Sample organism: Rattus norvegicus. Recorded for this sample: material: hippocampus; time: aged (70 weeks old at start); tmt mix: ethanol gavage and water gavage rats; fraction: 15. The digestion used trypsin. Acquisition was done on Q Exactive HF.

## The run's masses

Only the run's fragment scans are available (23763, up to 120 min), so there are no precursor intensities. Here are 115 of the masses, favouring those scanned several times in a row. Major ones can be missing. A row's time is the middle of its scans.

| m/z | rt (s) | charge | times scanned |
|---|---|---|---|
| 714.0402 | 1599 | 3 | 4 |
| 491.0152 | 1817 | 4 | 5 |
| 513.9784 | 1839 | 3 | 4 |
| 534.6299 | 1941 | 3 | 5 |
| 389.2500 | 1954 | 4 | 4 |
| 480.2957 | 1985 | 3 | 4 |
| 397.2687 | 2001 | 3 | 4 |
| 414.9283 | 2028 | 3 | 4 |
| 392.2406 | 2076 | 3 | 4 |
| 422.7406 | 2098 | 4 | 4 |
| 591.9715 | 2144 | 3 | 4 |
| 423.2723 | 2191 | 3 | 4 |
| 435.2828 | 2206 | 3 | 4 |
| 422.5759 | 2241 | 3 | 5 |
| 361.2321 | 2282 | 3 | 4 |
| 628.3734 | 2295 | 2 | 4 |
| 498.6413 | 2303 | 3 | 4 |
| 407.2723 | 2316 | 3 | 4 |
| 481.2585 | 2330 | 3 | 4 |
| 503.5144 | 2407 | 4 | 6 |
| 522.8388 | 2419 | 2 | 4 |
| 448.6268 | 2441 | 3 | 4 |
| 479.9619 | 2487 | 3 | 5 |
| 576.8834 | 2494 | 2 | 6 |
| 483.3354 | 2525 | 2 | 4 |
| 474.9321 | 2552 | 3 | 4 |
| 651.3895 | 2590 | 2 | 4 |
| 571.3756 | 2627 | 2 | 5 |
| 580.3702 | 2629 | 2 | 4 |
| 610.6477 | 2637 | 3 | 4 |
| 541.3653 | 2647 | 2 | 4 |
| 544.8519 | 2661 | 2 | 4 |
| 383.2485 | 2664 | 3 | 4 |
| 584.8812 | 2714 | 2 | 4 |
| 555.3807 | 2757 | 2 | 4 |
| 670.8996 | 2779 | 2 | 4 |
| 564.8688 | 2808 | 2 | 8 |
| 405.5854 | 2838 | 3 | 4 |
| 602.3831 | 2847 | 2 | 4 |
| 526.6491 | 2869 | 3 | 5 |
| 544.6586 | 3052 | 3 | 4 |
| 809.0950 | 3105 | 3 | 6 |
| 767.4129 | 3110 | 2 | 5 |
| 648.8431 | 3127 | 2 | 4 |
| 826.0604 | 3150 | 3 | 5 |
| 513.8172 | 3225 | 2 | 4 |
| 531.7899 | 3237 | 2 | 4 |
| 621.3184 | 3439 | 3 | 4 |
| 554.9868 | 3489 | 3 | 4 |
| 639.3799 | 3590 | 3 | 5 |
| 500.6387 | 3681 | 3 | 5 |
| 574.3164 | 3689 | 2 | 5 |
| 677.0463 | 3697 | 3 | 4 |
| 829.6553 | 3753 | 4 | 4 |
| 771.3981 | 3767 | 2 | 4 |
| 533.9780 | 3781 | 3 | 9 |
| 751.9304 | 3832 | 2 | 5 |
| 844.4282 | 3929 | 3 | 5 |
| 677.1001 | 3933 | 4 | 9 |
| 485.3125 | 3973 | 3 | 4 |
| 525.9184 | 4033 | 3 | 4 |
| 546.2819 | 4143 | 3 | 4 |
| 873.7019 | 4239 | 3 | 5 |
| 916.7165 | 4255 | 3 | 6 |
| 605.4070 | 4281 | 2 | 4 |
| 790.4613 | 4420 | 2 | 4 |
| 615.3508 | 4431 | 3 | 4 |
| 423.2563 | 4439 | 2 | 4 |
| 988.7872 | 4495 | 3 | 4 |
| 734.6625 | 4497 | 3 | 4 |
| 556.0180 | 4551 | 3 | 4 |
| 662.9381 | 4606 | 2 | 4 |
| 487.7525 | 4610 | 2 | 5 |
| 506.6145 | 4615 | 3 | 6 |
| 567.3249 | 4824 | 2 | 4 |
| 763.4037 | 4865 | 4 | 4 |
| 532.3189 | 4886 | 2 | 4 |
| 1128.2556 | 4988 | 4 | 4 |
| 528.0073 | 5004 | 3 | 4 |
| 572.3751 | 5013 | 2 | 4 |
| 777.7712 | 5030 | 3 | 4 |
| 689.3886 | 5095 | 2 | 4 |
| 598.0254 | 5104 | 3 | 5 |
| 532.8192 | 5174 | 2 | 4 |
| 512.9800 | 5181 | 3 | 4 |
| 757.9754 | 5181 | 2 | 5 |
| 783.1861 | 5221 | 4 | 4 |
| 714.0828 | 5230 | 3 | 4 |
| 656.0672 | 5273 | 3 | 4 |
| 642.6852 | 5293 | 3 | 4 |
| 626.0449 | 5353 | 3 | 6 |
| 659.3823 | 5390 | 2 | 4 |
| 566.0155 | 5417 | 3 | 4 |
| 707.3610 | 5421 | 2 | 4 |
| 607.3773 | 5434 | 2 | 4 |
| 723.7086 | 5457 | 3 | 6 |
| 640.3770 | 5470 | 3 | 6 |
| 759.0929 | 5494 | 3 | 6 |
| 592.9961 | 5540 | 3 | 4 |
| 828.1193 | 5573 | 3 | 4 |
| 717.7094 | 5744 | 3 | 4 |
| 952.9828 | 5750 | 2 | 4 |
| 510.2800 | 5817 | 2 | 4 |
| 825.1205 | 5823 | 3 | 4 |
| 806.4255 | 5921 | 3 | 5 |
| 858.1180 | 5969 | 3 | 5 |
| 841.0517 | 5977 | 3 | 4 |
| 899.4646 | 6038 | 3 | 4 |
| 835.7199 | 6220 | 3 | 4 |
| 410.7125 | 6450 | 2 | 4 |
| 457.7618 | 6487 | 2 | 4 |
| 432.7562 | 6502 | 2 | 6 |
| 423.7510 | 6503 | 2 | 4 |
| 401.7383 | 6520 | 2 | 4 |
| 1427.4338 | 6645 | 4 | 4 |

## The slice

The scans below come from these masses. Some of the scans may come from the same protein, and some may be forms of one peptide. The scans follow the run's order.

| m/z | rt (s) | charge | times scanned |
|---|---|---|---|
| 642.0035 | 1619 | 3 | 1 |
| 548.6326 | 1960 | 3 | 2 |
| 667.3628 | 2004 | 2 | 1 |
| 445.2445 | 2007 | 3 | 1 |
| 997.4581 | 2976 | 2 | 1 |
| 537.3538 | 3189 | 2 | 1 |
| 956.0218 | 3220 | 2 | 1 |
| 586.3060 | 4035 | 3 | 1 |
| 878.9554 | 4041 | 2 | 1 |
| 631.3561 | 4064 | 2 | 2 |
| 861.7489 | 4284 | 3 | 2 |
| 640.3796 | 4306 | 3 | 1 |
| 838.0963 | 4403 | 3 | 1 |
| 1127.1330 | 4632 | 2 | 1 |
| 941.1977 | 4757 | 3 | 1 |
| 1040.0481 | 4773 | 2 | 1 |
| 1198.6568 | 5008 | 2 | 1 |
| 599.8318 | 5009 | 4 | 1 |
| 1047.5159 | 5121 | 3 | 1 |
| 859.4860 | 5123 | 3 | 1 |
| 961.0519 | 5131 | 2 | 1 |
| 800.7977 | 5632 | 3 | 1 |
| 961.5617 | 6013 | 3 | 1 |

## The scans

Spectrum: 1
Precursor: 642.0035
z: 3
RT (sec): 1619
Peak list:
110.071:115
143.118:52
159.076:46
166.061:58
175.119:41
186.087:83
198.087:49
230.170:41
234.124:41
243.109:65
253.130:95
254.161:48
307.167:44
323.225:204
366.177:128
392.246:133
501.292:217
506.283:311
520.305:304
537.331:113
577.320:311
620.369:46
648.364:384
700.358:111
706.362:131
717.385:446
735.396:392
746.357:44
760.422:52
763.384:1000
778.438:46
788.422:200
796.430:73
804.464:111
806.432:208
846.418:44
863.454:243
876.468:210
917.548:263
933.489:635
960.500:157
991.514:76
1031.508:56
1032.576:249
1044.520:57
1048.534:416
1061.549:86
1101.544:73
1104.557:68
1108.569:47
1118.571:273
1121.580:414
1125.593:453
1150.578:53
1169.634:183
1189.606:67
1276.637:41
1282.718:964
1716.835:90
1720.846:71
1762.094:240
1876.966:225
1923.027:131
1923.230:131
Peak labels: 253.130 = y2 +PH, 506.283 = y4 +PR, 577.320 = y5 +A, 706.362 = y6 +E, 763.384 = y7 +G, 876.468 = y8 +L, 933.489 = y9 +G, 1061.549 = y10 +Q, 1118.571 = y11 +G, 1189.606 = y12 +A, 1276.637 = y13 +S, 392.246 = b1 +(tmtpro)-S, 520.305 = b2 +Q, 648.364 = b3 +Q, 735.396 = b4 +S, 806.432 = b5 +A, 863.454 = b6 +G, 991.514 = b7 +Q, 1048.534 = b8 +G, 746.357 = y7-NH3, 1044.520 = y10-NH3, 1101.544 = y11-NH3, 717.385 = b4-H2O, 788.422 = b5-H2O, 1031.508 = b8-NH3, 620.369 = a3, 778.438 = a5, 159.076 = SA internal, 186.087 = GQ internal, 243.109 = GQG internal, 254.161 = PR internal, 110.071 = immonium H
Sequence: (tmtpro)-SQQSAGQGLGEAPRPH, 99%
Source protein: Breakpoint cluster region protein (Bcr, F1LXF1)

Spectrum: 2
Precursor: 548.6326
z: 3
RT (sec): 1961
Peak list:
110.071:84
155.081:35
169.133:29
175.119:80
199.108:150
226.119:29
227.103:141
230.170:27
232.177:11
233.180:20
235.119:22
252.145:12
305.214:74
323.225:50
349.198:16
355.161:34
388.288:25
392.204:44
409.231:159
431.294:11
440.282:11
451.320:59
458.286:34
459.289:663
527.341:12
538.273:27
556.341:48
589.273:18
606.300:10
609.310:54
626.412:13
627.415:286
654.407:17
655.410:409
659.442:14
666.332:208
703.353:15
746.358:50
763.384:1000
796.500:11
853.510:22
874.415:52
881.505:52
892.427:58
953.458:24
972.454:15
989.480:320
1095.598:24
Peak labels: 175.119 = y1 +R, 409.231 = y3 +PH, 538.273 = y4 +E, 609.310 = y5 +A, 666.332 = y6 +G, 763.384 = y7 +P, 892.427 = y8 +E, 989.480 = y9 +P, 459.289 = b2 +(tmtpro)-PG, 556.341 = b3 +P, 655.410 = b4 +V, 881.505 = b6 +PE, 392.204 = y3-NH3, 746.358 = y7-NH3, 874.415 = y8-H2O, 972.454 = y9-NH3, 431.294 = a2, 627.415 = a4, 853.510 = a6, 155.081 = GP internal, 199.108 = PE-CO internal, 226.119 = PGA internal, 227.103 = PE internal, 235.119 = PH internal, 355.161 = EPGA internal, 589.273 = PGAEPH internal, 110.071 = immonium H, 305.214 = intact tag
Sequence: (tmtpro)-PGPVPEPGAEPHR, 99%
Source protein: Protein bassoon (Bsn, O88778)

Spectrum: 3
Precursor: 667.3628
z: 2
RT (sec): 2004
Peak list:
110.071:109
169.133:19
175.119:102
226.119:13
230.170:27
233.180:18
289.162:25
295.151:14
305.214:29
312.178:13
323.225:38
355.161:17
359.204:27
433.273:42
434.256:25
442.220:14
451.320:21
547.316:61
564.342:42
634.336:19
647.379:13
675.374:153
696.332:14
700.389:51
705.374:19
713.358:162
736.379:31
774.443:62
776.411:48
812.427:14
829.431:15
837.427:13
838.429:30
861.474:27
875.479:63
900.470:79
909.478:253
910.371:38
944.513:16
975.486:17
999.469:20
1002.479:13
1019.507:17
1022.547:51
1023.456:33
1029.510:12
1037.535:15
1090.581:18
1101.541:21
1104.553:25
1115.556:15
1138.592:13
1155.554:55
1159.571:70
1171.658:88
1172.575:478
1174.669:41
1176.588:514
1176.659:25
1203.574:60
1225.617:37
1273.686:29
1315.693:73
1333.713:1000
Peak labels: 175.119 = y1 +R, 312.178 = y2 +H, 700.389 = y6, 829.431 = y7 +E, 900.470 = y8 +A, 434.256 = b1 +(tmtpro)-E, 634.336 = b3 +AE, 705.374 = b4 +A, 776.411 = b5 +A, 875.479 = b6 +V, 1022.547 = b7 +F, 295.151 = y2-NH3, 442.220 = y3-NH3, 1333.713 = parent, 110.071 = immonium H, 305.214 = intact tag
Sequence: (tmtpro)-EAEAAVFHR, 90%
Source protein: Pyruvate kinase PKM (Pkm, P11980)

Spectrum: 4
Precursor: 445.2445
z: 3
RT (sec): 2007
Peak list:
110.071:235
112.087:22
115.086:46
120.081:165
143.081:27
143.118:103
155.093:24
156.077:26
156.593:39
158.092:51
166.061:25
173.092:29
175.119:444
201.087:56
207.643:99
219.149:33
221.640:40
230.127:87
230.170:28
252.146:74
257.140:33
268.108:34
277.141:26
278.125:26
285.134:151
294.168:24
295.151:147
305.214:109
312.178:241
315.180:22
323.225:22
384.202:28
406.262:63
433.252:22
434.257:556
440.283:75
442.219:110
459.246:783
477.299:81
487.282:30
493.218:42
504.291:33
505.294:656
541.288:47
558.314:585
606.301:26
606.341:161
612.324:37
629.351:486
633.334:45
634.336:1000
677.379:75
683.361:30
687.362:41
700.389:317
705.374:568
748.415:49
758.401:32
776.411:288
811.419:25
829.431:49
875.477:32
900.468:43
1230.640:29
Same neutral mass as scan 3, at another charge and at about the same time. Recurring here: that scan's b4, b5, b6, y1, y2, y6, y7 and y8.
Peak labels: 175.119 = y1 +R, 312.178 = y2 +H, 156.593 = y2²⁺, 459.246 = y3 +F, 230.127 = y3²⁺, 558.314 = y4 +V, 629.351 = y5 +A, 315.180 = y5²⁺, 700.389 = y6 +A, 829.431 = y7 +E, 900.468 = y8 +A, 434.257 = b1 +(tmtpro)-E, 505.294 = b2 +A, 634.336 = b3 +E, 705.374 = b4 +A, 776.411 = b5 +A, 875.477 = b6 +V, 158.092 = y1-NH3, 294.168 = y2-H2O, 295.151 = y2-NH3, 442.219 = y3-NH3, 541.288 = y4-NH3, 612.324 = y5-NH3, 683.361 = y6-NH3, 811.419 = y7-H2O, 487.282 = b2-H2O, 687.362 = b4-H2O, 758.401 = b5-H2O, 406.262 = a1, 477.299 = a2, 606.341 = a3, 677.379 = a4, 748.415 = a5, 115.086 = AA-CO internal, 143.081 = AA internal, 173.092 = AE-CO internal, 201.087 = AE internal, 257.140 = FH-CO internal, 285.134 = FH internal, 384.202 = VFH internal, 110.071 = immonium H, 112.087 = immonium R-NH3, 120.081 = immonium F, 305.214 = intact tag
Sequence: (tmtpro)-EAEAAVFHR, 99%
Source protein: Pyruvate kinase PKM (Pkm, P11980)

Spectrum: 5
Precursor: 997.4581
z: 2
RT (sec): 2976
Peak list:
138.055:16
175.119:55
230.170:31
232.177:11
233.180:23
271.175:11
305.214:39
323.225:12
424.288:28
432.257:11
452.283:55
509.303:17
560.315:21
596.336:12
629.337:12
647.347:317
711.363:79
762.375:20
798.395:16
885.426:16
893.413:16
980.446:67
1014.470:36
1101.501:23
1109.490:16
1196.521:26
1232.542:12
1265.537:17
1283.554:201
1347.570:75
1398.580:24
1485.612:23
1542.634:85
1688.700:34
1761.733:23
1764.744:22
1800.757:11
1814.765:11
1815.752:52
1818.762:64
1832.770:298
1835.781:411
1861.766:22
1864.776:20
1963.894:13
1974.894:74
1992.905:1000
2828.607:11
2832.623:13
Peak labels: 175.119 = y1 +R, 432.257 = y4 +GSI, 560.315 = y6 +GA, 647.347 = y7 +S, 762.375 = y8 +D, 893.413 = y9 +M, 980.446 = y10 +S, 1109.490 = y11 +E, 1196.521 = y12 +S, 1283.554 = y13 +S, 1398.580 = y14 +D, 1485.612 = y15 +S, 1542.634 = y16 +G, 452.283 = b1 +(tmtpro)-F, 509.303 = b2 +G, 596.336 = b3 +S, 711.363 = b4 +D, 798.395 = b5 +S, 885.426 = b6 +S, 1014.470 = b7 +E, 1101.501 = b8 +S, 1232.542 = b9 +M, 1347.570 = b10 +D, 271.175 = y2-NH3, 629.337 = y7-H2O, 1265.537 = y13-H2O, 1688.700 = b15-H2O, 424.288 = a1, 305.214 = intact tag
Sequence: (tmtpro)-FGSDSSESMDSGAGSIR, 99%
Source protein: ATPase inhibitor, mitochondrial (Atp5if1, Q03344)

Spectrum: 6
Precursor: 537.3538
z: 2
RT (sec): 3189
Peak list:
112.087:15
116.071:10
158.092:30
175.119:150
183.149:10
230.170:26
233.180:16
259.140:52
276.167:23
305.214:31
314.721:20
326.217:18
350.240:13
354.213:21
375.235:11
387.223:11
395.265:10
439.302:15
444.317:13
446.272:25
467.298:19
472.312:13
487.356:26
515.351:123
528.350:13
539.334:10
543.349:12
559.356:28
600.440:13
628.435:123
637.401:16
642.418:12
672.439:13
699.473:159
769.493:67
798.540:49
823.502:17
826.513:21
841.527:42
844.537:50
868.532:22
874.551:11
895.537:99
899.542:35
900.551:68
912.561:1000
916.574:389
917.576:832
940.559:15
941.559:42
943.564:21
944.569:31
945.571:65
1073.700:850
Peak labels: 175.119 = y1 +R, 276.167 = y2 +T, 375.235 = y3 +V, 446.272 = y4 +A, 559.356 = y5 +I, 672.439 = y6 +I, 515.351 = b2 +(tmtpro)-PI, 628.435 = b3 +I, 699.473 = b4 +A, 798.540 = b5 +V, 158.092 = y1-NH3, 259.140 = y2-NH3, 487.356 = a2, 600.440 = a3, 528.350 = parent-H2O²⁺, 1073.700 = parent, 112.087 = immonium R-NH3, 305.214 = intact tag
Sequence: (tmtpro)-PIIAVTR, 99%
Source protein: Pyruvate kinase PKM (Pkm, P11980)

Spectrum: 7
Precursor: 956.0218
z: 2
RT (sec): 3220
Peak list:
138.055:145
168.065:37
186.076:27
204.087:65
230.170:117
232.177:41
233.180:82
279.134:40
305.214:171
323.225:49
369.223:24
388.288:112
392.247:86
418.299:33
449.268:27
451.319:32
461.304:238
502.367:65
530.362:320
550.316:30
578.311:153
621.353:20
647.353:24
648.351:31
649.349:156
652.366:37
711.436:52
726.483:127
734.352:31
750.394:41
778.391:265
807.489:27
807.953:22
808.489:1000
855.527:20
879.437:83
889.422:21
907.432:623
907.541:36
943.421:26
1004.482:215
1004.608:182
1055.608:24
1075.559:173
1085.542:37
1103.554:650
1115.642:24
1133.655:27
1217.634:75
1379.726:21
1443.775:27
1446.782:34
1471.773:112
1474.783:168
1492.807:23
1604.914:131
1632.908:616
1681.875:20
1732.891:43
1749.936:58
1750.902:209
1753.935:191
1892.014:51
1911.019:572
Peak labels: 279.134 = y2 +PY, 711.436 = y3 +K(tmtpro), 808.489 = y4 +P, 1004.608 = y6 +PV, 1133.655 = y7 +E, 392.247 = b1 +(tmtpro)-S, 449.268 = b2 +G, 578.311 = b3 +E, 649.349 = b4 +A, 778.391 = b5 +E, 907.432 = b6 +E, 1004.482 = b7 +P, 1103.554 = b8 +V, 1632.908 = b10 +PK(tmtpro), 1115.642 = y7-H2O, 889.422 = b6-H2O, 1085.542 = b8-H2O, 807.953 = b10-H2O²⁺, 550.316 = a3, 621.353 = a4, 750.394 = a5, 879.437 = a6, 1075.559 = a8, 1604.914 = a10, 502.367 = PK(tmtpro)-CO internal, 530.362 = PK(tmtpro) internal, 726.483 = PVPK(tmtpro) internal, 305.214 = intact tag
Sequence: (tmtpro)-SGEAEEPVPK(tmtpro)PY, 99%
Source protein: Protein bassoon (Bsn, O88778)

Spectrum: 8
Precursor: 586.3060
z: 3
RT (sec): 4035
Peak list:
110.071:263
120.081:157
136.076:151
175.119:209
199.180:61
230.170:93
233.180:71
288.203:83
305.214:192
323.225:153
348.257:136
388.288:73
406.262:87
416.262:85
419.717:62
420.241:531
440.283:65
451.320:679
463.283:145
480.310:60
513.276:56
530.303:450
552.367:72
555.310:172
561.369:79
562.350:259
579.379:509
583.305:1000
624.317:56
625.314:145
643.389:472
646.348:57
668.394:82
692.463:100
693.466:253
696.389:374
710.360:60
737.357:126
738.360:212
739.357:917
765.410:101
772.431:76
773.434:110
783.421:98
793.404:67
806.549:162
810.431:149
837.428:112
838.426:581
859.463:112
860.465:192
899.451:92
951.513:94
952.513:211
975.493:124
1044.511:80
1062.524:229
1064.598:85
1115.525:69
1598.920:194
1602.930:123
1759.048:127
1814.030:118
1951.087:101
Peak labels: 175.119 = y1 +R, 288.203 = y2 +L, 416.262 = y3 +Q, 530.303 = y4 +N, 643.389 = y5 +L, 772.431 = y6 +E, 859.463 = y7 +S, 420.241 = b1 +(tmtpro)-D, 583.305 = b2 +Y, 696.389 = b3 +L, 783.421 = b4 +S, 513.276 = y4-NH3, 765.410 = b4-H2O, 555.310 = a2, 668.394 = a3, 136.076 = immonium Y, 305.214 = intact tag
Sequence: (tmtpro)-DYLSDSELNQLR, 99%
Source protein: Protein bassoon (Bsn, O88778)

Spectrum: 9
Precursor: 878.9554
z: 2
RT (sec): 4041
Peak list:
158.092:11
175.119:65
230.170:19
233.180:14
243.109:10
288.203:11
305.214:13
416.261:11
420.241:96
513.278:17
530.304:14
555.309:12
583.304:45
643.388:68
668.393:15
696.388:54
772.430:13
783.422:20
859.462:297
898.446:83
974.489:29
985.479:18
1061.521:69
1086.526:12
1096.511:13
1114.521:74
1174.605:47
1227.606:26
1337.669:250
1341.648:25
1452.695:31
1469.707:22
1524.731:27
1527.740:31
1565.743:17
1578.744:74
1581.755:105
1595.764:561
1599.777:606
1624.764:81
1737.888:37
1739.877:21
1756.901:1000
Same neutral mass as scan 8, at another charge and at about the same time. Recurring here: that scan's b4, y1, y2, y3, y4, y5, y6 and y7.
Peak labels: 175.119 = y1 +R, 288.203 = y2 +L, 416.261 = y3 +Q, 530.304 = y4 +N, 643.388 = y5 +L, 772.430 = y6 +E, 859.462 = y7 +S, 974.489 = y8 +D, 1061.521 = y9 +S, 1174.605 = y10 +L, 1337.669 = y11 +Y, 420.241 = b1 +(tmtpro)-D, 583.304 = b2 +Y, 696.388 = b3 +L, 783.422 = b4 +S, 898.446 = b5 +D, 985.479 = b6 +S, 1114.521 = b7 +E, 1227.606 = b8 +L, 1341.648 = b9 +N, 1469.707 = b10 +Q, 158.092 = y1-NH3, 513.278 = y4-NH3, 1096.511 = b7-H2O, 555.309 = a2, 668.393 = a3, 1086.526 = a7, 1756.901 = parent, 305.214 = intact tag
Sequence: (tmtpro)-DYLSDSELNQLR, 99%
Source protein: Protein bassoon (Bsn, O88778)

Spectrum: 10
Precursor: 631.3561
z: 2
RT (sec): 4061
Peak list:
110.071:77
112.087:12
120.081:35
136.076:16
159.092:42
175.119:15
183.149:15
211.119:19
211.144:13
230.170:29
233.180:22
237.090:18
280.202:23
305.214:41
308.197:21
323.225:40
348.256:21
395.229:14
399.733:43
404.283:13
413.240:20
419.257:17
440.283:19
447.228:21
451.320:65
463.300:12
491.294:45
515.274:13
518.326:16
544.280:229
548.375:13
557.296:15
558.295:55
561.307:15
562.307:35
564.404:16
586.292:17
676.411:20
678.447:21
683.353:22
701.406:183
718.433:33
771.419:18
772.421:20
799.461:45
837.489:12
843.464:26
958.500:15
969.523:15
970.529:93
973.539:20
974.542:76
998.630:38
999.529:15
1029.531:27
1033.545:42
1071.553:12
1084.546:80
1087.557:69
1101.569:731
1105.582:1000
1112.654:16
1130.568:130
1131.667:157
Peak labels: 237.090 = y2 +SM, 447.228 = y4 +PI, 544.280 = y5 +P, 771.419 = y7 +AR, 491.294 = b1 +(tmtpro)-W, 718.433 = b3 +AR, 1112.654 = b7, 683.353 = y6-NH3, 701.406 = b3-NH3, 399.733 = b4-NH3²⁺, 463.300 = a1, 112.087 = immonium R-NH3, 159.092 = immonium W, 305.214 = intact tag
Sequence: (tmtpro)-WARPPISM, 95%
Source protein: AP-2 complex subunit mu (Ap2m1, P84092)

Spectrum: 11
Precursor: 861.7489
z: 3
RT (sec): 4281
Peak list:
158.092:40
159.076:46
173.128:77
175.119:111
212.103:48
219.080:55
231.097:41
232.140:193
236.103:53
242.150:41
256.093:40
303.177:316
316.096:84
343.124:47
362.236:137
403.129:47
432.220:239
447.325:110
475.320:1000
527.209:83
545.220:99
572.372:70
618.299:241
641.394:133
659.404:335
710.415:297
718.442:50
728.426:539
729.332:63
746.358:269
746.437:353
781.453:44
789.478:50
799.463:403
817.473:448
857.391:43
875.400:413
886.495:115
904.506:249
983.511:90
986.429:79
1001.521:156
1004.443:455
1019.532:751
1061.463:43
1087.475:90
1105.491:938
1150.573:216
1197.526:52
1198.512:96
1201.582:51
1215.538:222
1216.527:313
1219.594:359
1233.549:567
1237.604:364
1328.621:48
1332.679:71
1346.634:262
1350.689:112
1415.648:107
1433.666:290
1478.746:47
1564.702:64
Peak labels: 175.119 = y1 +R, 232.140 = y2 +G, 303.177 = y3 +A, 432.220 = y4 +E, 618.299 = y5 +W, 746.358 = y6 +Q, 875.400 = y7 +E, 1004.443 = y8 +E, 1105.491 = y9 +T, 1233.549 = y10 +Q, 1346.634 = y11 +L, 1433.666 = y12 +S, 1564.702 = y13 +M, 362.236 = b1 +(tmtpro)-G, 475.320 = b2 +L, 572.372 = b3 +P, 659.404 = b4 +S, 746.437 = b5 +S, 817.473 = b6 +A, 904.506 = b7 +S, 1019.532 = b8 +D, 1150.573 = b9 +M, 1237.604 = b10 +S, 1350.689 = b11 +L, 1478.746 = b12 +Q, 158.092 = y1-NH3, 729.332 = y6-NH3, 857.391 = y7-H2O, 986.429 = y8-H2O, 1087.475 = y9-H2O, 1215.538 = y10-H2O, 1216.527 = y10-NH3, 1328.621 = y11-H2O, 1415.648 = y12-H2O, 641.394 = b4-H2O, 728.426 = b5-H2O, 799.463 = b6-H2O, 886.495 = b7-H2O, 1001.521 = b8-H2O, 1219.594 = b10-H2O, 1332.679 = b11-H2O, 447.325 = a2, 718.442 = a5, 789.478 = a6, 159.076 = SA internal, 219.080 = MS internal, 231.097 = TE internal, 242.150 = LQ internal, 545.220 = PSSASD internal
Sequence: (tmtpro)-GLPSSASDMSLQTEEQWEAGR, 99%
Source protein: Protein bassoon (Bsn, O88778)

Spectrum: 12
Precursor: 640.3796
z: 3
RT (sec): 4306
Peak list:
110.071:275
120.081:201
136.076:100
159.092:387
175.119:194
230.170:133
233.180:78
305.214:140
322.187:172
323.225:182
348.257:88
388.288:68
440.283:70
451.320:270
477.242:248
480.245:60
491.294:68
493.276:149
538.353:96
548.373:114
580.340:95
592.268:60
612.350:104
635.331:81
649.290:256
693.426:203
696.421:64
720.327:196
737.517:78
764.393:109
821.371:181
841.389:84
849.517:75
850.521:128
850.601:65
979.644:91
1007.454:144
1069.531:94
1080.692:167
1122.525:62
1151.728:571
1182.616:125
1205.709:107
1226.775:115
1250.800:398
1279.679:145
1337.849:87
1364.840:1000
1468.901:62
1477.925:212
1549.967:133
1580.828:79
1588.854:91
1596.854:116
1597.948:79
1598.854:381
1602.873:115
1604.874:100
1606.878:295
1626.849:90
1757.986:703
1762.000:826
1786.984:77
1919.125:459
Peak labels: 175.119 = y1 +R, 322.187 = y2 +F, 1069.531 = y8, 1182.616 = y9 +I, 737.517 = b1 +(tmtpro)-K(tmtpro), 850.601 = b2 +I, 1226.775 = b5 +FTQ, 1468.901 = b7 +LE, 1597.948 = b8 +E, 1919.125 = parent, 120.081 = immonium F, 305.214 = intact tag
Sequence: (tmtpro)-K(tmtpro)IFTQLEEFR, 90%
Source protein: RNA helicase aquarius (Aqr, A6HP79)

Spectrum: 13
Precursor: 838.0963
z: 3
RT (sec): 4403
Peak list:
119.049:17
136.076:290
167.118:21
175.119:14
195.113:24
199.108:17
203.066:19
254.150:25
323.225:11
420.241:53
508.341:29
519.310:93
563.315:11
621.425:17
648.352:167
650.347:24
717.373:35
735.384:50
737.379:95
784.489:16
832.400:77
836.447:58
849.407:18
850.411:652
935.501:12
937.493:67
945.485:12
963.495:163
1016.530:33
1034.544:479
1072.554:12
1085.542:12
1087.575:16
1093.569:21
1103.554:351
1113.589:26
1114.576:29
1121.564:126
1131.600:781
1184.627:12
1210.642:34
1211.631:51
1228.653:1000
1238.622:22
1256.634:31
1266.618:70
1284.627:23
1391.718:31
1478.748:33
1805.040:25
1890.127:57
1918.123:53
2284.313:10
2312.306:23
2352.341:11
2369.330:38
Peak labels: 175.119 = y1 +R, 563.315 = y5, 650.347 = y6 +S, 737.379 = y7 +S, 836.447 = y8 +V, 937.493 = y9 +T, 1131.600 = y11 +PP, 1228.653 = y12 +P, 1391.718 = y13 +Y, 420.241 = b1 +(tmtpro)-D, 519.310 = b2 +V, 648.352 = b3 +E, 735.384 = b4 +S, 850.411 = b5 +D, 963.495 = b6 +L, 1121.564 = b8 +AS, 1284.627 = b9 +Y, 1113.589 = y11-H2O, 1114.576 = y11-NH3, 1210.642 = y12-H2O, 1211.631 = y12-NH3, 717.373 = b4-H2O, 832.400 = b5-H2O, 945.485 = b6-H2O, 1016.530 = b7-H2O, 1103.554 = b8-H2O, 1266.618 = b9-H2O, 935.501 = a6, 1093.569 = a8, 1256.634 = parent²⁺, 167.118 = PP-CO internal, 195.113 = PP internal, 199.108 = PT internal, 203.066 = SD internal, 136.076 = immonium Y
Sequence: (tmtpro)-DVESDLASYPPPTVSSSLTSR, 99%
Source protein: Protein bassoon (Bsn, O88778)

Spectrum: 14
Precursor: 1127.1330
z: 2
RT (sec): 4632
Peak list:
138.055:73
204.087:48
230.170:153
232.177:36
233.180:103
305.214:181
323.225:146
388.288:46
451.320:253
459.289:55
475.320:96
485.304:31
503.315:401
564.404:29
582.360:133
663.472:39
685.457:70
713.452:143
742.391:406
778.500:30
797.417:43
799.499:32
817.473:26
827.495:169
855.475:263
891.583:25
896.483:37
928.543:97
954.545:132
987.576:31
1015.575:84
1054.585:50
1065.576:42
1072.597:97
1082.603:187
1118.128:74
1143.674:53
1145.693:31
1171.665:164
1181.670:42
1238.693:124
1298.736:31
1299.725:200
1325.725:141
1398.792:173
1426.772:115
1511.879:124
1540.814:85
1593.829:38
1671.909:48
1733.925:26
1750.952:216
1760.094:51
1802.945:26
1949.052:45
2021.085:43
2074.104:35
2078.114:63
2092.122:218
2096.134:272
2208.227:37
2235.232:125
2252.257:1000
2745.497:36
Peak labels: 451.320 = y1 +K(tmtpro), 582.360 = y2 +M, 742.391 = y3 +C(cam), 855.475 = y4 +I, 954.545 = y5 +V, 1082.603 = y6 +Q, 1181.670 = y7 +V, 1238.693 = y8 +G, 1325.725 = y9 +S, 1426.772 = y10 +T, 1540.814 = y11 +N, 1750.952 = y13 +PL, 503.315 = b2 +(tmtpro)-PT, 713.452 = b4 +PL, 827.495 = b5 +N, 928.543 = b6 +T, 1015.575 = b7 +S, 1072.597 = b8 +G, 1171.665 = b9 +V, 1299.725 = b10 +Q, 1398.792 = b11 +V, 1511.879 = b12 +I, 1671.909 = b13 +C(cam), 1802.945 = b14 +M, 1065.576 = y6-NH3, 1733.925 = y13-NH3, 485.304 = b2-H2O, 1054.585 = b8-H2O, 475.320 = a2, 685.457 = a4, 799.499 = a5, 987.576 = a7, 1143.674 = a9, 1118.128 = parent-H2O²⁺, 305.214 = intact tag
Sequence: (tmtpro)-PTPLNTSGVQVIC(cam)MK(tmtpro), 99%
Source protein: AP-2 complex subunit mu (Ap2m1, P84092)

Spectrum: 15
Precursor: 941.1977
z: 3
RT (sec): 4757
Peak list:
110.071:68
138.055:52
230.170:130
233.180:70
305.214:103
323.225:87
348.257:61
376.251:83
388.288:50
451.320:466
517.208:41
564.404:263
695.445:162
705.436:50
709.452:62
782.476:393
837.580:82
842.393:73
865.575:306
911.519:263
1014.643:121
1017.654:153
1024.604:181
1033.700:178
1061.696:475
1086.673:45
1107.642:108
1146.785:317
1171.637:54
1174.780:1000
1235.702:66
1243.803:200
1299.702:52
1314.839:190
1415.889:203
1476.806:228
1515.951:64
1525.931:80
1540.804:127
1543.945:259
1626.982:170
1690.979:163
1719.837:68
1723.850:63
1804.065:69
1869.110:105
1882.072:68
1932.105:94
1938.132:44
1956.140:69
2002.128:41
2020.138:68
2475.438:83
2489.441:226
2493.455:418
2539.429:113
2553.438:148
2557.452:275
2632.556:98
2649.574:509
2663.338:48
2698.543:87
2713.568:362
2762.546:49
Peak labels: 451.320 = y1 +K(tmtpro), 564.404 = y2 +I, 695.445 = y3 +M, 782.476 = y4 +S, 911.519 = y5 +E, 1024.604 = y6 +L, 1171.637 = y7 +M(ox), 1299.702 = y8 +Q, 376.251 = b1 +(tmtpro)-A, 865.575 = b3 +GK(tmtpro), 1061.696 = b5 +PV, 1174.780 = b6 +I, 1107.642 = y7-CH4SO, 1235.702 = y8-CH4SO, 348.257 = a1, 837.580 = a3, 1033.700 = a5, 1146.785 = a6, 305.214 = intact tag
Sequence: (tmtpro)-AGK(tmtpro)PVIC(cam)AN(deam)QM(ox)LESMIK(tmtpro) isolated at M+2, 60%; (tmtpro)-AGK(tmtpro)PVIC(cam)ANQM(ox)LESMIK(tmtpro) isolated at M+3, 25%
Deamidation and a 13C precursor both add about 1 Da.
Source protein: a variant or close relative of Pyruvate kinase PKM (Pkm, P11980)

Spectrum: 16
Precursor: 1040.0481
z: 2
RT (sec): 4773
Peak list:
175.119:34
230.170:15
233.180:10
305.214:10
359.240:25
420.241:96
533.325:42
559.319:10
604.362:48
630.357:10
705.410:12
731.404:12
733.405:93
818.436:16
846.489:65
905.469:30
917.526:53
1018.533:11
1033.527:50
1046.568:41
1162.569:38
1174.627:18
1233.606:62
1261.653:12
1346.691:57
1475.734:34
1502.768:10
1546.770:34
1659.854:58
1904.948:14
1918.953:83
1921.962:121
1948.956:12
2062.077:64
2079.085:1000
Peak labels: 175.119 = y1 +R, 359.240 = y3 +LA, 559.319 = y5 +AE, 630.357 = y6 +A, 731.404 = y7 +T, 818.436 = y8 +S, 905.469 = y9 +S, 1033.527 = y10 +Q, 1162.569 = y11 +E, 1233.606 = y12 +A, 1346.691 = y13 +L, 1475.734 = y14 +E, 1546.770 = y15 +A, 1659.854 = y16 +L, 420.241 = b1 +(tmtpro)-D, 533.325 = b2 +L, 604.362 = b3 +A, 733.405 = b4 +E, 846.489 = b5 +L, 917.526 = b6 +A, 1046.568 = b7 +E, 1174.627 = b8 +Q, 1261.653 = b9 +S, 1502.768 = b12-H2O, 705.410 = a4, 2079.085 = parent, 305.214 = intact tag
Sequence: (tmtpro)-DLAELAEQSSTAAELAR, 99%
Source protein: MAGUK p55 subfamily member 2 (Mpp2, D3ZAA9)

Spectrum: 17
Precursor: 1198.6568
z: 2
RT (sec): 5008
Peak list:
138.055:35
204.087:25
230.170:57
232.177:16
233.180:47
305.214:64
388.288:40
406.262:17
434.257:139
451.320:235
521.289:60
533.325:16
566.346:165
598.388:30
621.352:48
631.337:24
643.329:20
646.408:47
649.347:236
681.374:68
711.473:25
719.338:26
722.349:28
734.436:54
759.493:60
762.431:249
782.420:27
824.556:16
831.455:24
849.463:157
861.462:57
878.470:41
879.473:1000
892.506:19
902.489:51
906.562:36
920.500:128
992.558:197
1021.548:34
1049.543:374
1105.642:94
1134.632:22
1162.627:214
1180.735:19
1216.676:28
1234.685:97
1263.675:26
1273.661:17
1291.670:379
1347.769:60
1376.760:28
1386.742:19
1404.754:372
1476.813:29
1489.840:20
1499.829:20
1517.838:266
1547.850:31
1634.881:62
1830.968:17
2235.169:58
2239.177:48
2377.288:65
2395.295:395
Peak labels: 451.320 = y1 +K(tmtpro), 566.346 = y2 +D, 681.374 = y3 +N(deam), 782.420 = y4 +T, 879.473 = y5 +P, 992.558 = y6 +L, 1105.642 = y7 +L, 1234.685 = y8 +E, 1347.769 = y9 +I, 1476.813 = y10 +E, 1547.850 = y11 +A, 1634.881 = y12 +S, 434.257 = b1 +(tmtpro)-E, 521.289 = b2 +S, 649.347 = b3 +Q, 762.431 = b4 +I, 849.463 = b5 +S, 920.500 = b6 +A, 1049.543 = b7 +E, 1162.627 = b8 +I, 1291.670 = b9 +E, 1404.754 = b10 +L, 1517.838 = b11 +L, 1830.968 = b14 +PTN(deam), 861.462 = y5-H2O, 1216.676 = y8-H2O, 631.337 = b3-H2O, 831.455 = b5-H2O, 902.489 = b6-H2O, 1273.661 = b9-H2O, 1386.742 = b10-H2O, 1499.829 = b11-H2O, 406.262 = a1, 621.352 = a3, 734.436 = a4, 892.506 = a6, 1021.548 = a7, 1134.632 = a8, 1263.675 = a9, 1376.760 = a10, 1489.840 = a11, 305.214 = intact tag
Sequence: (tmtpro)-ESQISAEIELLPTN(deam)DK(tmtpro), 99%
Source protein: AP-2 complex subunit mu (Ap2m1, P84092)

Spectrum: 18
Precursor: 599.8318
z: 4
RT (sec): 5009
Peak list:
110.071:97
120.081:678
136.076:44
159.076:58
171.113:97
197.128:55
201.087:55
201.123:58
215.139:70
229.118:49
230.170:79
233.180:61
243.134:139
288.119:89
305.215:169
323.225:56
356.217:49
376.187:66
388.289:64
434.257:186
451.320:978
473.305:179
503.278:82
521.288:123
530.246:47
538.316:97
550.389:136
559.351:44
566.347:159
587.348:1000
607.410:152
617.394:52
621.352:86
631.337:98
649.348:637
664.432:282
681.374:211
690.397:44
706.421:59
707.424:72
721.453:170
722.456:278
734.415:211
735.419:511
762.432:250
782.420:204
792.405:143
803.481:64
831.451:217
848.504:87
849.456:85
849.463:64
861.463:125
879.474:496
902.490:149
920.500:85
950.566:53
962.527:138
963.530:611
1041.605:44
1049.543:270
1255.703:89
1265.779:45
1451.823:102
The same neutral mass as scan 17, at another charge and at about the same time. Recurring here: scan 17's b5, b6, b7, y1, y2, y3, y4 and y5.
Peak labels: 451.320 = y1 +K(tmtpro), 566.347 = y2 +D, 681.374 = y3 +N(deam), 782.420 = y4 +T, 879.474 = y5 +P, 434.257 = b1 +(tmtpro)-E, 521.288 = b2 +S, 649.348 = b3 +Q, 762.432 = b4 +I, 849.463 = b5 +S, 920.500 = b6 +A, 1049.543 = b7 +E, 861.463 = y5-H2O, 503.278 = b2-H2O, 631.337 = b3-H2O, 831.451 = b5-H2O, 902.490 = b6-H2O, 621.352 = a3, 288.119 = SAE internal, 356.217 = IEL internal, 305.215 = intact tag
Sequence: (tmtpro)-ESQISAEIELLPTN(deam)DK(tmtpro), 99%
Source protein: AP-2 complex subunit mu (Ap2m1, P84092)

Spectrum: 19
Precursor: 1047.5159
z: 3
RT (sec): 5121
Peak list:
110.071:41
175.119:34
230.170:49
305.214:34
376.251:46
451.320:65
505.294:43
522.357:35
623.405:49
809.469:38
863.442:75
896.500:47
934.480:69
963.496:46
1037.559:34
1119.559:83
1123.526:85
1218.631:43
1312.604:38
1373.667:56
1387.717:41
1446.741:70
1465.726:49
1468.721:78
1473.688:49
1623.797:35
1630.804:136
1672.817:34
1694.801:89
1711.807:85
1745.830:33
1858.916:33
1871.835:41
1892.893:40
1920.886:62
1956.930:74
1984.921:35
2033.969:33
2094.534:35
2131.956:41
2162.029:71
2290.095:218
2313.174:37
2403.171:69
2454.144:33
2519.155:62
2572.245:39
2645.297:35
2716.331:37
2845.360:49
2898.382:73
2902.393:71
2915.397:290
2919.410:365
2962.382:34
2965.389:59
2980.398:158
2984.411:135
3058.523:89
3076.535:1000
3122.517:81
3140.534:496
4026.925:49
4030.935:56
Peak labels: 451.320 = y1 +K(tmtpro), 522.357 = y2 +A, 623.405 = y3 +T, 809.469 = y5 +GE, 896.500 = y6 +S, 1672.817 = y13, 376.251 = b1 +(tmtpro)-A, 505.294 = b2 +E, 863.442 = b6, 934.480 = b7 +A, 1119.559 = b9 +NA, 1218.631 = b10 +V, 1468.721 = b12 +LD(na), 1711.807 = b15 +GAD, 1871.835 = b16 +C(cam), 1984.921 = b17 +I, 2131.956 = b18 +M(ox), 1745.830 = y14-CH4SO, 1858.916 = y15-CH4SO, 2313.174 = y20-CH4SO, 2572.245 = y23-CH4SO, 2454.144 = b22-CH4SO, 1956.930 = a17, 3140.534 = parent, 305.214 = intact tag
Sequence: (tmtpro)-AEGSDVANAVLDGADC(cam)IM(ox)LSGETAK(tmtpro) + a sodium ion in place of a proton (+21.982 Da) (site open), 90%
Source protein: Pyruvate kinase PKM (Pkm, P11980)

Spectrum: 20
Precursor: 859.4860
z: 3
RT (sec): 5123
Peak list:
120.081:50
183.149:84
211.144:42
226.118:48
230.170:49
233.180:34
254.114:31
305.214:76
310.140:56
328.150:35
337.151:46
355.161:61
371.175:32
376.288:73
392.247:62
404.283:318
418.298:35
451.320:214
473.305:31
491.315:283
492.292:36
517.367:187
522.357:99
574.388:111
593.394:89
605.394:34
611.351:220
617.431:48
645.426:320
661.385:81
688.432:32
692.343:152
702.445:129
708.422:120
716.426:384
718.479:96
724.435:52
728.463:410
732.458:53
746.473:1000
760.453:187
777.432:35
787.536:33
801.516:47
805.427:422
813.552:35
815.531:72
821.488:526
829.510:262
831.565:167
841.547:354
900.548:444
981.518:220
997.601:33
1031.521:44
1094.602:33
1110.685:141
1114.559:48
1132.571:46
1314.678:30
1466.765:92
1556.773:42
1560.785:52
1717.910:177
Peak labels: 451.320 = y1 +K(tmtpro), 611.351 = y2 +C(cam), 724.435 = y3 +I, 821.488 = y4 +P, 981.518 = y5 +C(cam), 1094.602 = y6 +L, 1466.765 = y10, 392.247 = b1 +(tmtpro)-S, 491.315 = b2 +V, 716.426 = b4 +PQ, 829.510 = b5 +I, 900.548 = b6 +A, 997.601 = b7 +P, 1110.685 = b8 +L, 473.305 = b2-H2O, 688.432 = a4, 801.516 = a5, 371.175 = LC(cam)P internal, 305.214 = intact tag
Sequence: (tmtpro)-SVPQIAPLPSSTLC(cam)PIC(cam)K(tmtpro), 99%
Source protein: Protein bassoon (Bsn, O88778)

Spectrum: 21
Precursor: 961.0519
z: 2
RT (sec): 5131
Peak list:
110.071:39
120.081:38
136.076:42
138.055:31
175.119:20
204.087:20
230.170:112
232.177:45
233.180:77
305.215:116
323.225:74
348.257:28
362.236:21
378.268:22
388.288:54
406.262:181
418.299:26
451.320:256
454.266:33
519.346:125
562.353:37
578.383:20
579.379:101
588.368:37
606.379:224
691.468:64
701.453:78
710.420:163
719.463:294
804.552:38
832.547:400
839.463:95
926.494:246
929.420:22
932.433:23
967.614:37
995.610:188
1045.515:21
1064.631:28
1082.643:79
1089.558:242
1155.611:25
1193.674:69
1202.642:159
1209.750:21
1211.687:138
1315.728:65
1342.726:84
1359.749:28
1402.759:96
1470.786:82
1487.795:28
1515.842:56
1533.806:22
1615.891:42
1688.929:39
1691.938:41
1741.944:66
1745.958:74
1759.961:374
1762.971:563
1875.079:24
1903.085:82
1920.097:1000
Peak labels: 451.320 = y1 +K(tmtpro), 579.379 = y2 +Q, 710.420 = y3 +M, 839.463 = y4 +E, 926.494 = y5 +S, 1089.558 = y6 +Y, 1202.642 = y7 +L, 1315.728 = y8 +L, 1402.759 = y9 +S, 1515.842 = y10 +L, 406.262 = b1 +(tmtpro)-T, 519.346 = b2 +L, 606.379 = b3 +S, 719.463 = b4 +L, 832.547 = b5 +L, 995.610 = b6 +Y, 1082.643 = b7 +S, 1211.687 = b8 +E, 1342.726 = b9 +M, 1470.786 = b10 +Q, 562.353 = y2-NH3, 588.368 = b3-H2O, 701.453 = b4-H2O, 1064.631 = b7-H2O, 1193.674 = b8-H2O, 378.268 = a1, 578.383 = a3, 691.468 = a4, 804.552 = a5, 967.614 = a6, 136.076 = immonium Y, 305.215 = intact tag
Sequence: (tmtpro)-TLSLLYSEMQK(tmtpro), 99%
Source protein: Osteoclastogenesis associated transmembrane protein 1 (Ostm1, Q4QQU9)

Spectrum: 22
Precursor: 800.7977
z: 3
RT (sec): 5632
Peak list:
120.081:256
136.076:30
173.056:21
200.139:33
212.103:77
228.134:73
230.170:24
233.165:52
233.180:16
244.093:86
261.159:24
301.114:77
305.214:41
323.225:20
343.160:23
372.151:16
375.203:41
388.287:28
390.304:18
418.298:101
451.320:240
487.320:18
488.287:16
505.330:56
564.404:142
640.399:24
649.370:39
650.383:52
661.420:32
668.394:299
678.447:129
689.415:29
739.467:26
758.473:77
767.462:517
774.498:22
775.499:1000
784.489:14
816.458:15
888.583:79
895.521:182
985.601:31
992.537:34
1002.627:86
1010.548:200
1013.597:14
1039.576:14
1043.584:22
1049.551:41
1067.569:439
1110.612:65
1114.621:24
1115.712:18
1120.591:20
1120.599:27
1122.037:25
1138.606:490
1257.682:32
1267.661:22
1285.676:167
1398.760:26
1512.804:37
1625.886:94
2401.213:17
Peak labels: 451.320 = y1 +K(tmtpro), 564.404 = y2 +L, 678.447 = y3 +N, 775.499 = y4 +P, 888.583 = y5 +L, 1002.627 = y6 +N, 1115.712 = y7 +I, 418.298 = b1 +(tmtpro)-I, 505.330 = b2 +S, 668.394 = b3 +Y, 767.462 = b4 +V, 895.521 = b5 +Q, 1010.548 = b6 +D, 1067.569 = b7 +G, 1138.606 = b8 +A, 1285.676 = b9 +F, 1398.760 = b10 +I, 1512.804 = b11 +N, 1625.886 = b12 +L, 661.420 = y3-NH3, 758.473 = y4-NH3, 985.601 = y6-NH3, 487.320 = b2-H2O, 650.383 = b3-H2O, 992.537 = b6-H2O, 1049.551 = b7-H2O, 1120.599 = b8-H2O, 1267.661 = b9-H2O, 390.304 = a1, 640.399 = a3, 739.467 = a4, 1039.576 = a7, 1110.612 = a8, 1257.682 = a9, 173.056 = DG internal, 200.139 = VQ-CO internal, 212.103 = PN internal, 228.134 = VQ internal, 233.165 = FI-CO internal, 244.093 = QD internal, 261.159 = FI internal, 301.114 = QDG internal, 343.160 = VQD internal, 372.151 = QDGA internal, 375.203 = FIN internal, 488.287 = FINL internal, 120.081 = immonium F, 136.076 = immonium Y, 305.214 = intact tag
Sequence: (tmtpro)-ISYVQDGAFINLPNLK(tmtpro), 99%
Source protein: SLIT and NTRK-like family, member 3 (Slitrk3, D4A062)

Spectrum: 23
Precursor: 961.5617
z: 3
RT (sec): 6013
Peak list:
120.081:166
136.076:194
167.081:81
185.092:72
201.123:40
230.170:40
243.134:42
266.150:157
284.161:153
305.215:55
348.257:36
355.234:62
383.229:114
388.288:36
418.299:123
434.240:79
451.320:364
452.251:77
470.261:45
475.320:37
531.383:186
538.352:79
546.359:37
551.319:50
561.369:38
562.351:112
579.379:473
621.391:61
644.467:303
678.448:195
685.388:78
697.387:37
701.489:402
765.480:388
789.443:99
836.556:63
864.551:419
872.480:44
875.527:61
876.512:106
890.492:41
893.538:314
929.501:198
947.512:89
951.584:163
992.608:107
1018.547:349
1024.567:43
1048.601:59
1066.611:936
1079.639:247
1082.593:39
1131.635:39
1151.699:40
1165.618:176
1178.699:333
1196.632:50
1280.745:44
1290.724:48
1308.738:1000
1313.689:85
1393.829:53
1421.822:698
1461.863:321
Peak labels: 451.320 = y1 +K(tmtpro), 579.379 = y2 +Q, 678.448 = y3 +V, 765.480 = y4 +S, 893.538 = y5 +Q, 992.608 = y6 +V, 1079.639 = y7 +S, 1178.699 = y8 +V, 1461.863 = y11 +PSV, 418.299 = b1 +(tmtpro)-L, 531.383 = b2 +L, 644.467 = b3 +L, 701.489 = b4 +G, 864.551 = b5 +Y, 951.584 = b6 +S, 1066.611 = b7 +D, 1308.738 = b9 +IE, 1421.822 = b10 +I, 561.369 = y2-H2O, 562.351 = y2-NH3, 875.527 = y5-H2O, 876.512 = y5-NH3, 1082.593 = y17-H2O²⁺, 1048.601 = b7-H2O, 1290.724 = b9-H2O, 836.556 = a5, 1280.745 = a9, 1393.829 = a10, 167.081 = PS-H2O internal, 185.092 = PS internal, 243.134 = IE internal, 266.150 = PSV-H2O internal, 284.161 = PSV internal, 383.229 = PSVV internal, 470.261 = PSVVS internal, 136.076 = immonium Y, 305.215 = intact tag
Sequence: (tmtpro)-LLLGYSDIEIPSVVSVQSVQK(tmtpro), 99%
Source protein: Zinc finger and BTB domain containing 20 (Zbtb20, D4A1U1)
Another precursor seems to contribute: (tmtpro)-AVANETGAFFFLINGPEIM(ox)SK(tmtpro) (3+), giving 475.320 = b2, 538.352 = y2, 546.359 = b3, 685.388 = y3, 789.443 = b5, 890.492 = b6, 947.512 = b7, 1018.547 = b8, 1024.567 = y6, 1165.618 = b9

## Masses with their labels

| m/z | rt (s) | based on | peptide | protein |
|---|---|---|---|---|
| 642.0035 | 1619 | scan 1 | (tmtpro)-SQQSAGQGLGEAPRPH | Bcr |
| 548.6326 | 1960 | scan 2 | (tmtpro)-PGPVPEPGAEPHR | Bsn |
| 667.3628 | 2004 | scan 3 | (tmtpro)-EAEAAVFHR | Pkm |
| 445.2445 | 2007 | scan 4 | (tmtpro)-EAEAAVFHR | Pkm |
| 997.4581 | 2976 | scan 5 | (tmtpro)-FGSDSSESMDSGAGSIR | Atp5if1 |
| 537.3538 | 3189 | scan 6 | (tmtpro)-PIIAVTR | Pkm |
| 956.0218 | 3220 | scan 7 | (tmtpro)-SGEAEEPVPK(tmtpro)PY | Bsn |
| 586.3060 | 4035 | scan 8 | (tmtpro)-DYLSDSELNQLR | Bsn |
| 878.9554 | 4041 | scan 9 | (tmtpro)-DYLSDSELNQLR | Bsn |
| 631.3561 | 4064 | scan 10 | (tmtpro)-WARPPISM | Ap2m1 |
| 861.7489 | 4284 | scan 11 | (tmtpro)-GLPSSASDMSLQTEEQWEAGR | Bsn |
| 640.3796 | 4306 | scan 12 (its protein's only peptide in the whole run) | (tmtpro)-K(tmtpro)IFTQLEEFR | Aqr (rests on one peptide) |
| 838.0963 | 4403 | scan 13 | (tmtpro)-DVESDLASYPPPTVSSSLTSR | Bsn |
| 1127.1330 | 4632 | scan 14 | (tmtpro)-PTPLNTSGVQVIC(cam)MK(tmtpro) | Ap2m1 |
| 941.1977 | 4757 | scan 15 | (tmtpro)-AGK(tmtpro)PVIC(cam)AN(deam)QM(ox)LESMIK(tmtpro) isolated at M+2 (uncertain) | a variant or close relative of Pkm |
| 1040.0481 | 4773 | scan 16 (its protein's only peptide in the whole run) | (tmtpro)-DLAELAEQSSTAAELAR | Mpp2 (rests on one peptide) |
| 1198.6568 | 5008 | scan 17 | (tmtpro)-ESQISAEIELLPTN(deam)DK(tmtpro) | Ap2m1 |
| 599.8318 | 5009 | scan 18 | (tmtpro)-ESQISAEIELLPTN(deam)DK(tmtpro) | Ap2m1 |
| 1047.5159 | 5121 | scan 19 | (tmtpro)-AEGSDVANAVLDGADC(cam)IM(ox)LSGETAK(tmtpro), carrying a sodium ion in place of a proton (+21.982 Da) at an undetermined site | Pkm |
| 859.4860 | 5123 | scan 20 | (tmtpro)-SVPQIAPLPSSTLC(cam)PIC(cam)K(tmtpro) | Bsn |
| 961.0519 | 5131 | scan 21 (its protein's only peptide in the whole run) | (tmtpro)-TLSLLYSEMQK(tmtpro) | Ostm1 (rests on one peptide) |
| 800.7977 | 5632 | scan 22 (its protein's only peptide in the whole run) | (tmtpro)-ISYVQDGAFINLPNLK(tmtpro) | Slitrk3 (rests on one peptide) |
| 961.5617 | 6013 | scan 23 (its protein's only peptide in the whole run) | (tmtpro)-LLLGYSDIEIPSVVSVQSVQK(tmtpro) | Zbtb20 (rests on one peptide) |

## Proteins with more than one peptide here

- Scans 2, 7, 8, 9, 11, 13 and 20: 6 peptides of Protein bassoon (Bsn, O88778). These scans cover residues 154-171, 655-666, 1824-1836, 2524-2544, 3004-3015 and 3375-3395 of its 3938 residues.
- Scans 3, 4, 6, 15 and 19: 4 peptides of Pyruvate kinase PKM (Pkm, P11980) or of its close relatives.
- Scans 10, 14, 17 and 18: 3 peptides of AP-2 complex subunit mu (Ap2m1, P84092). These scans cover residues 325-339, 363-378 and 381-388 of its 435 residues.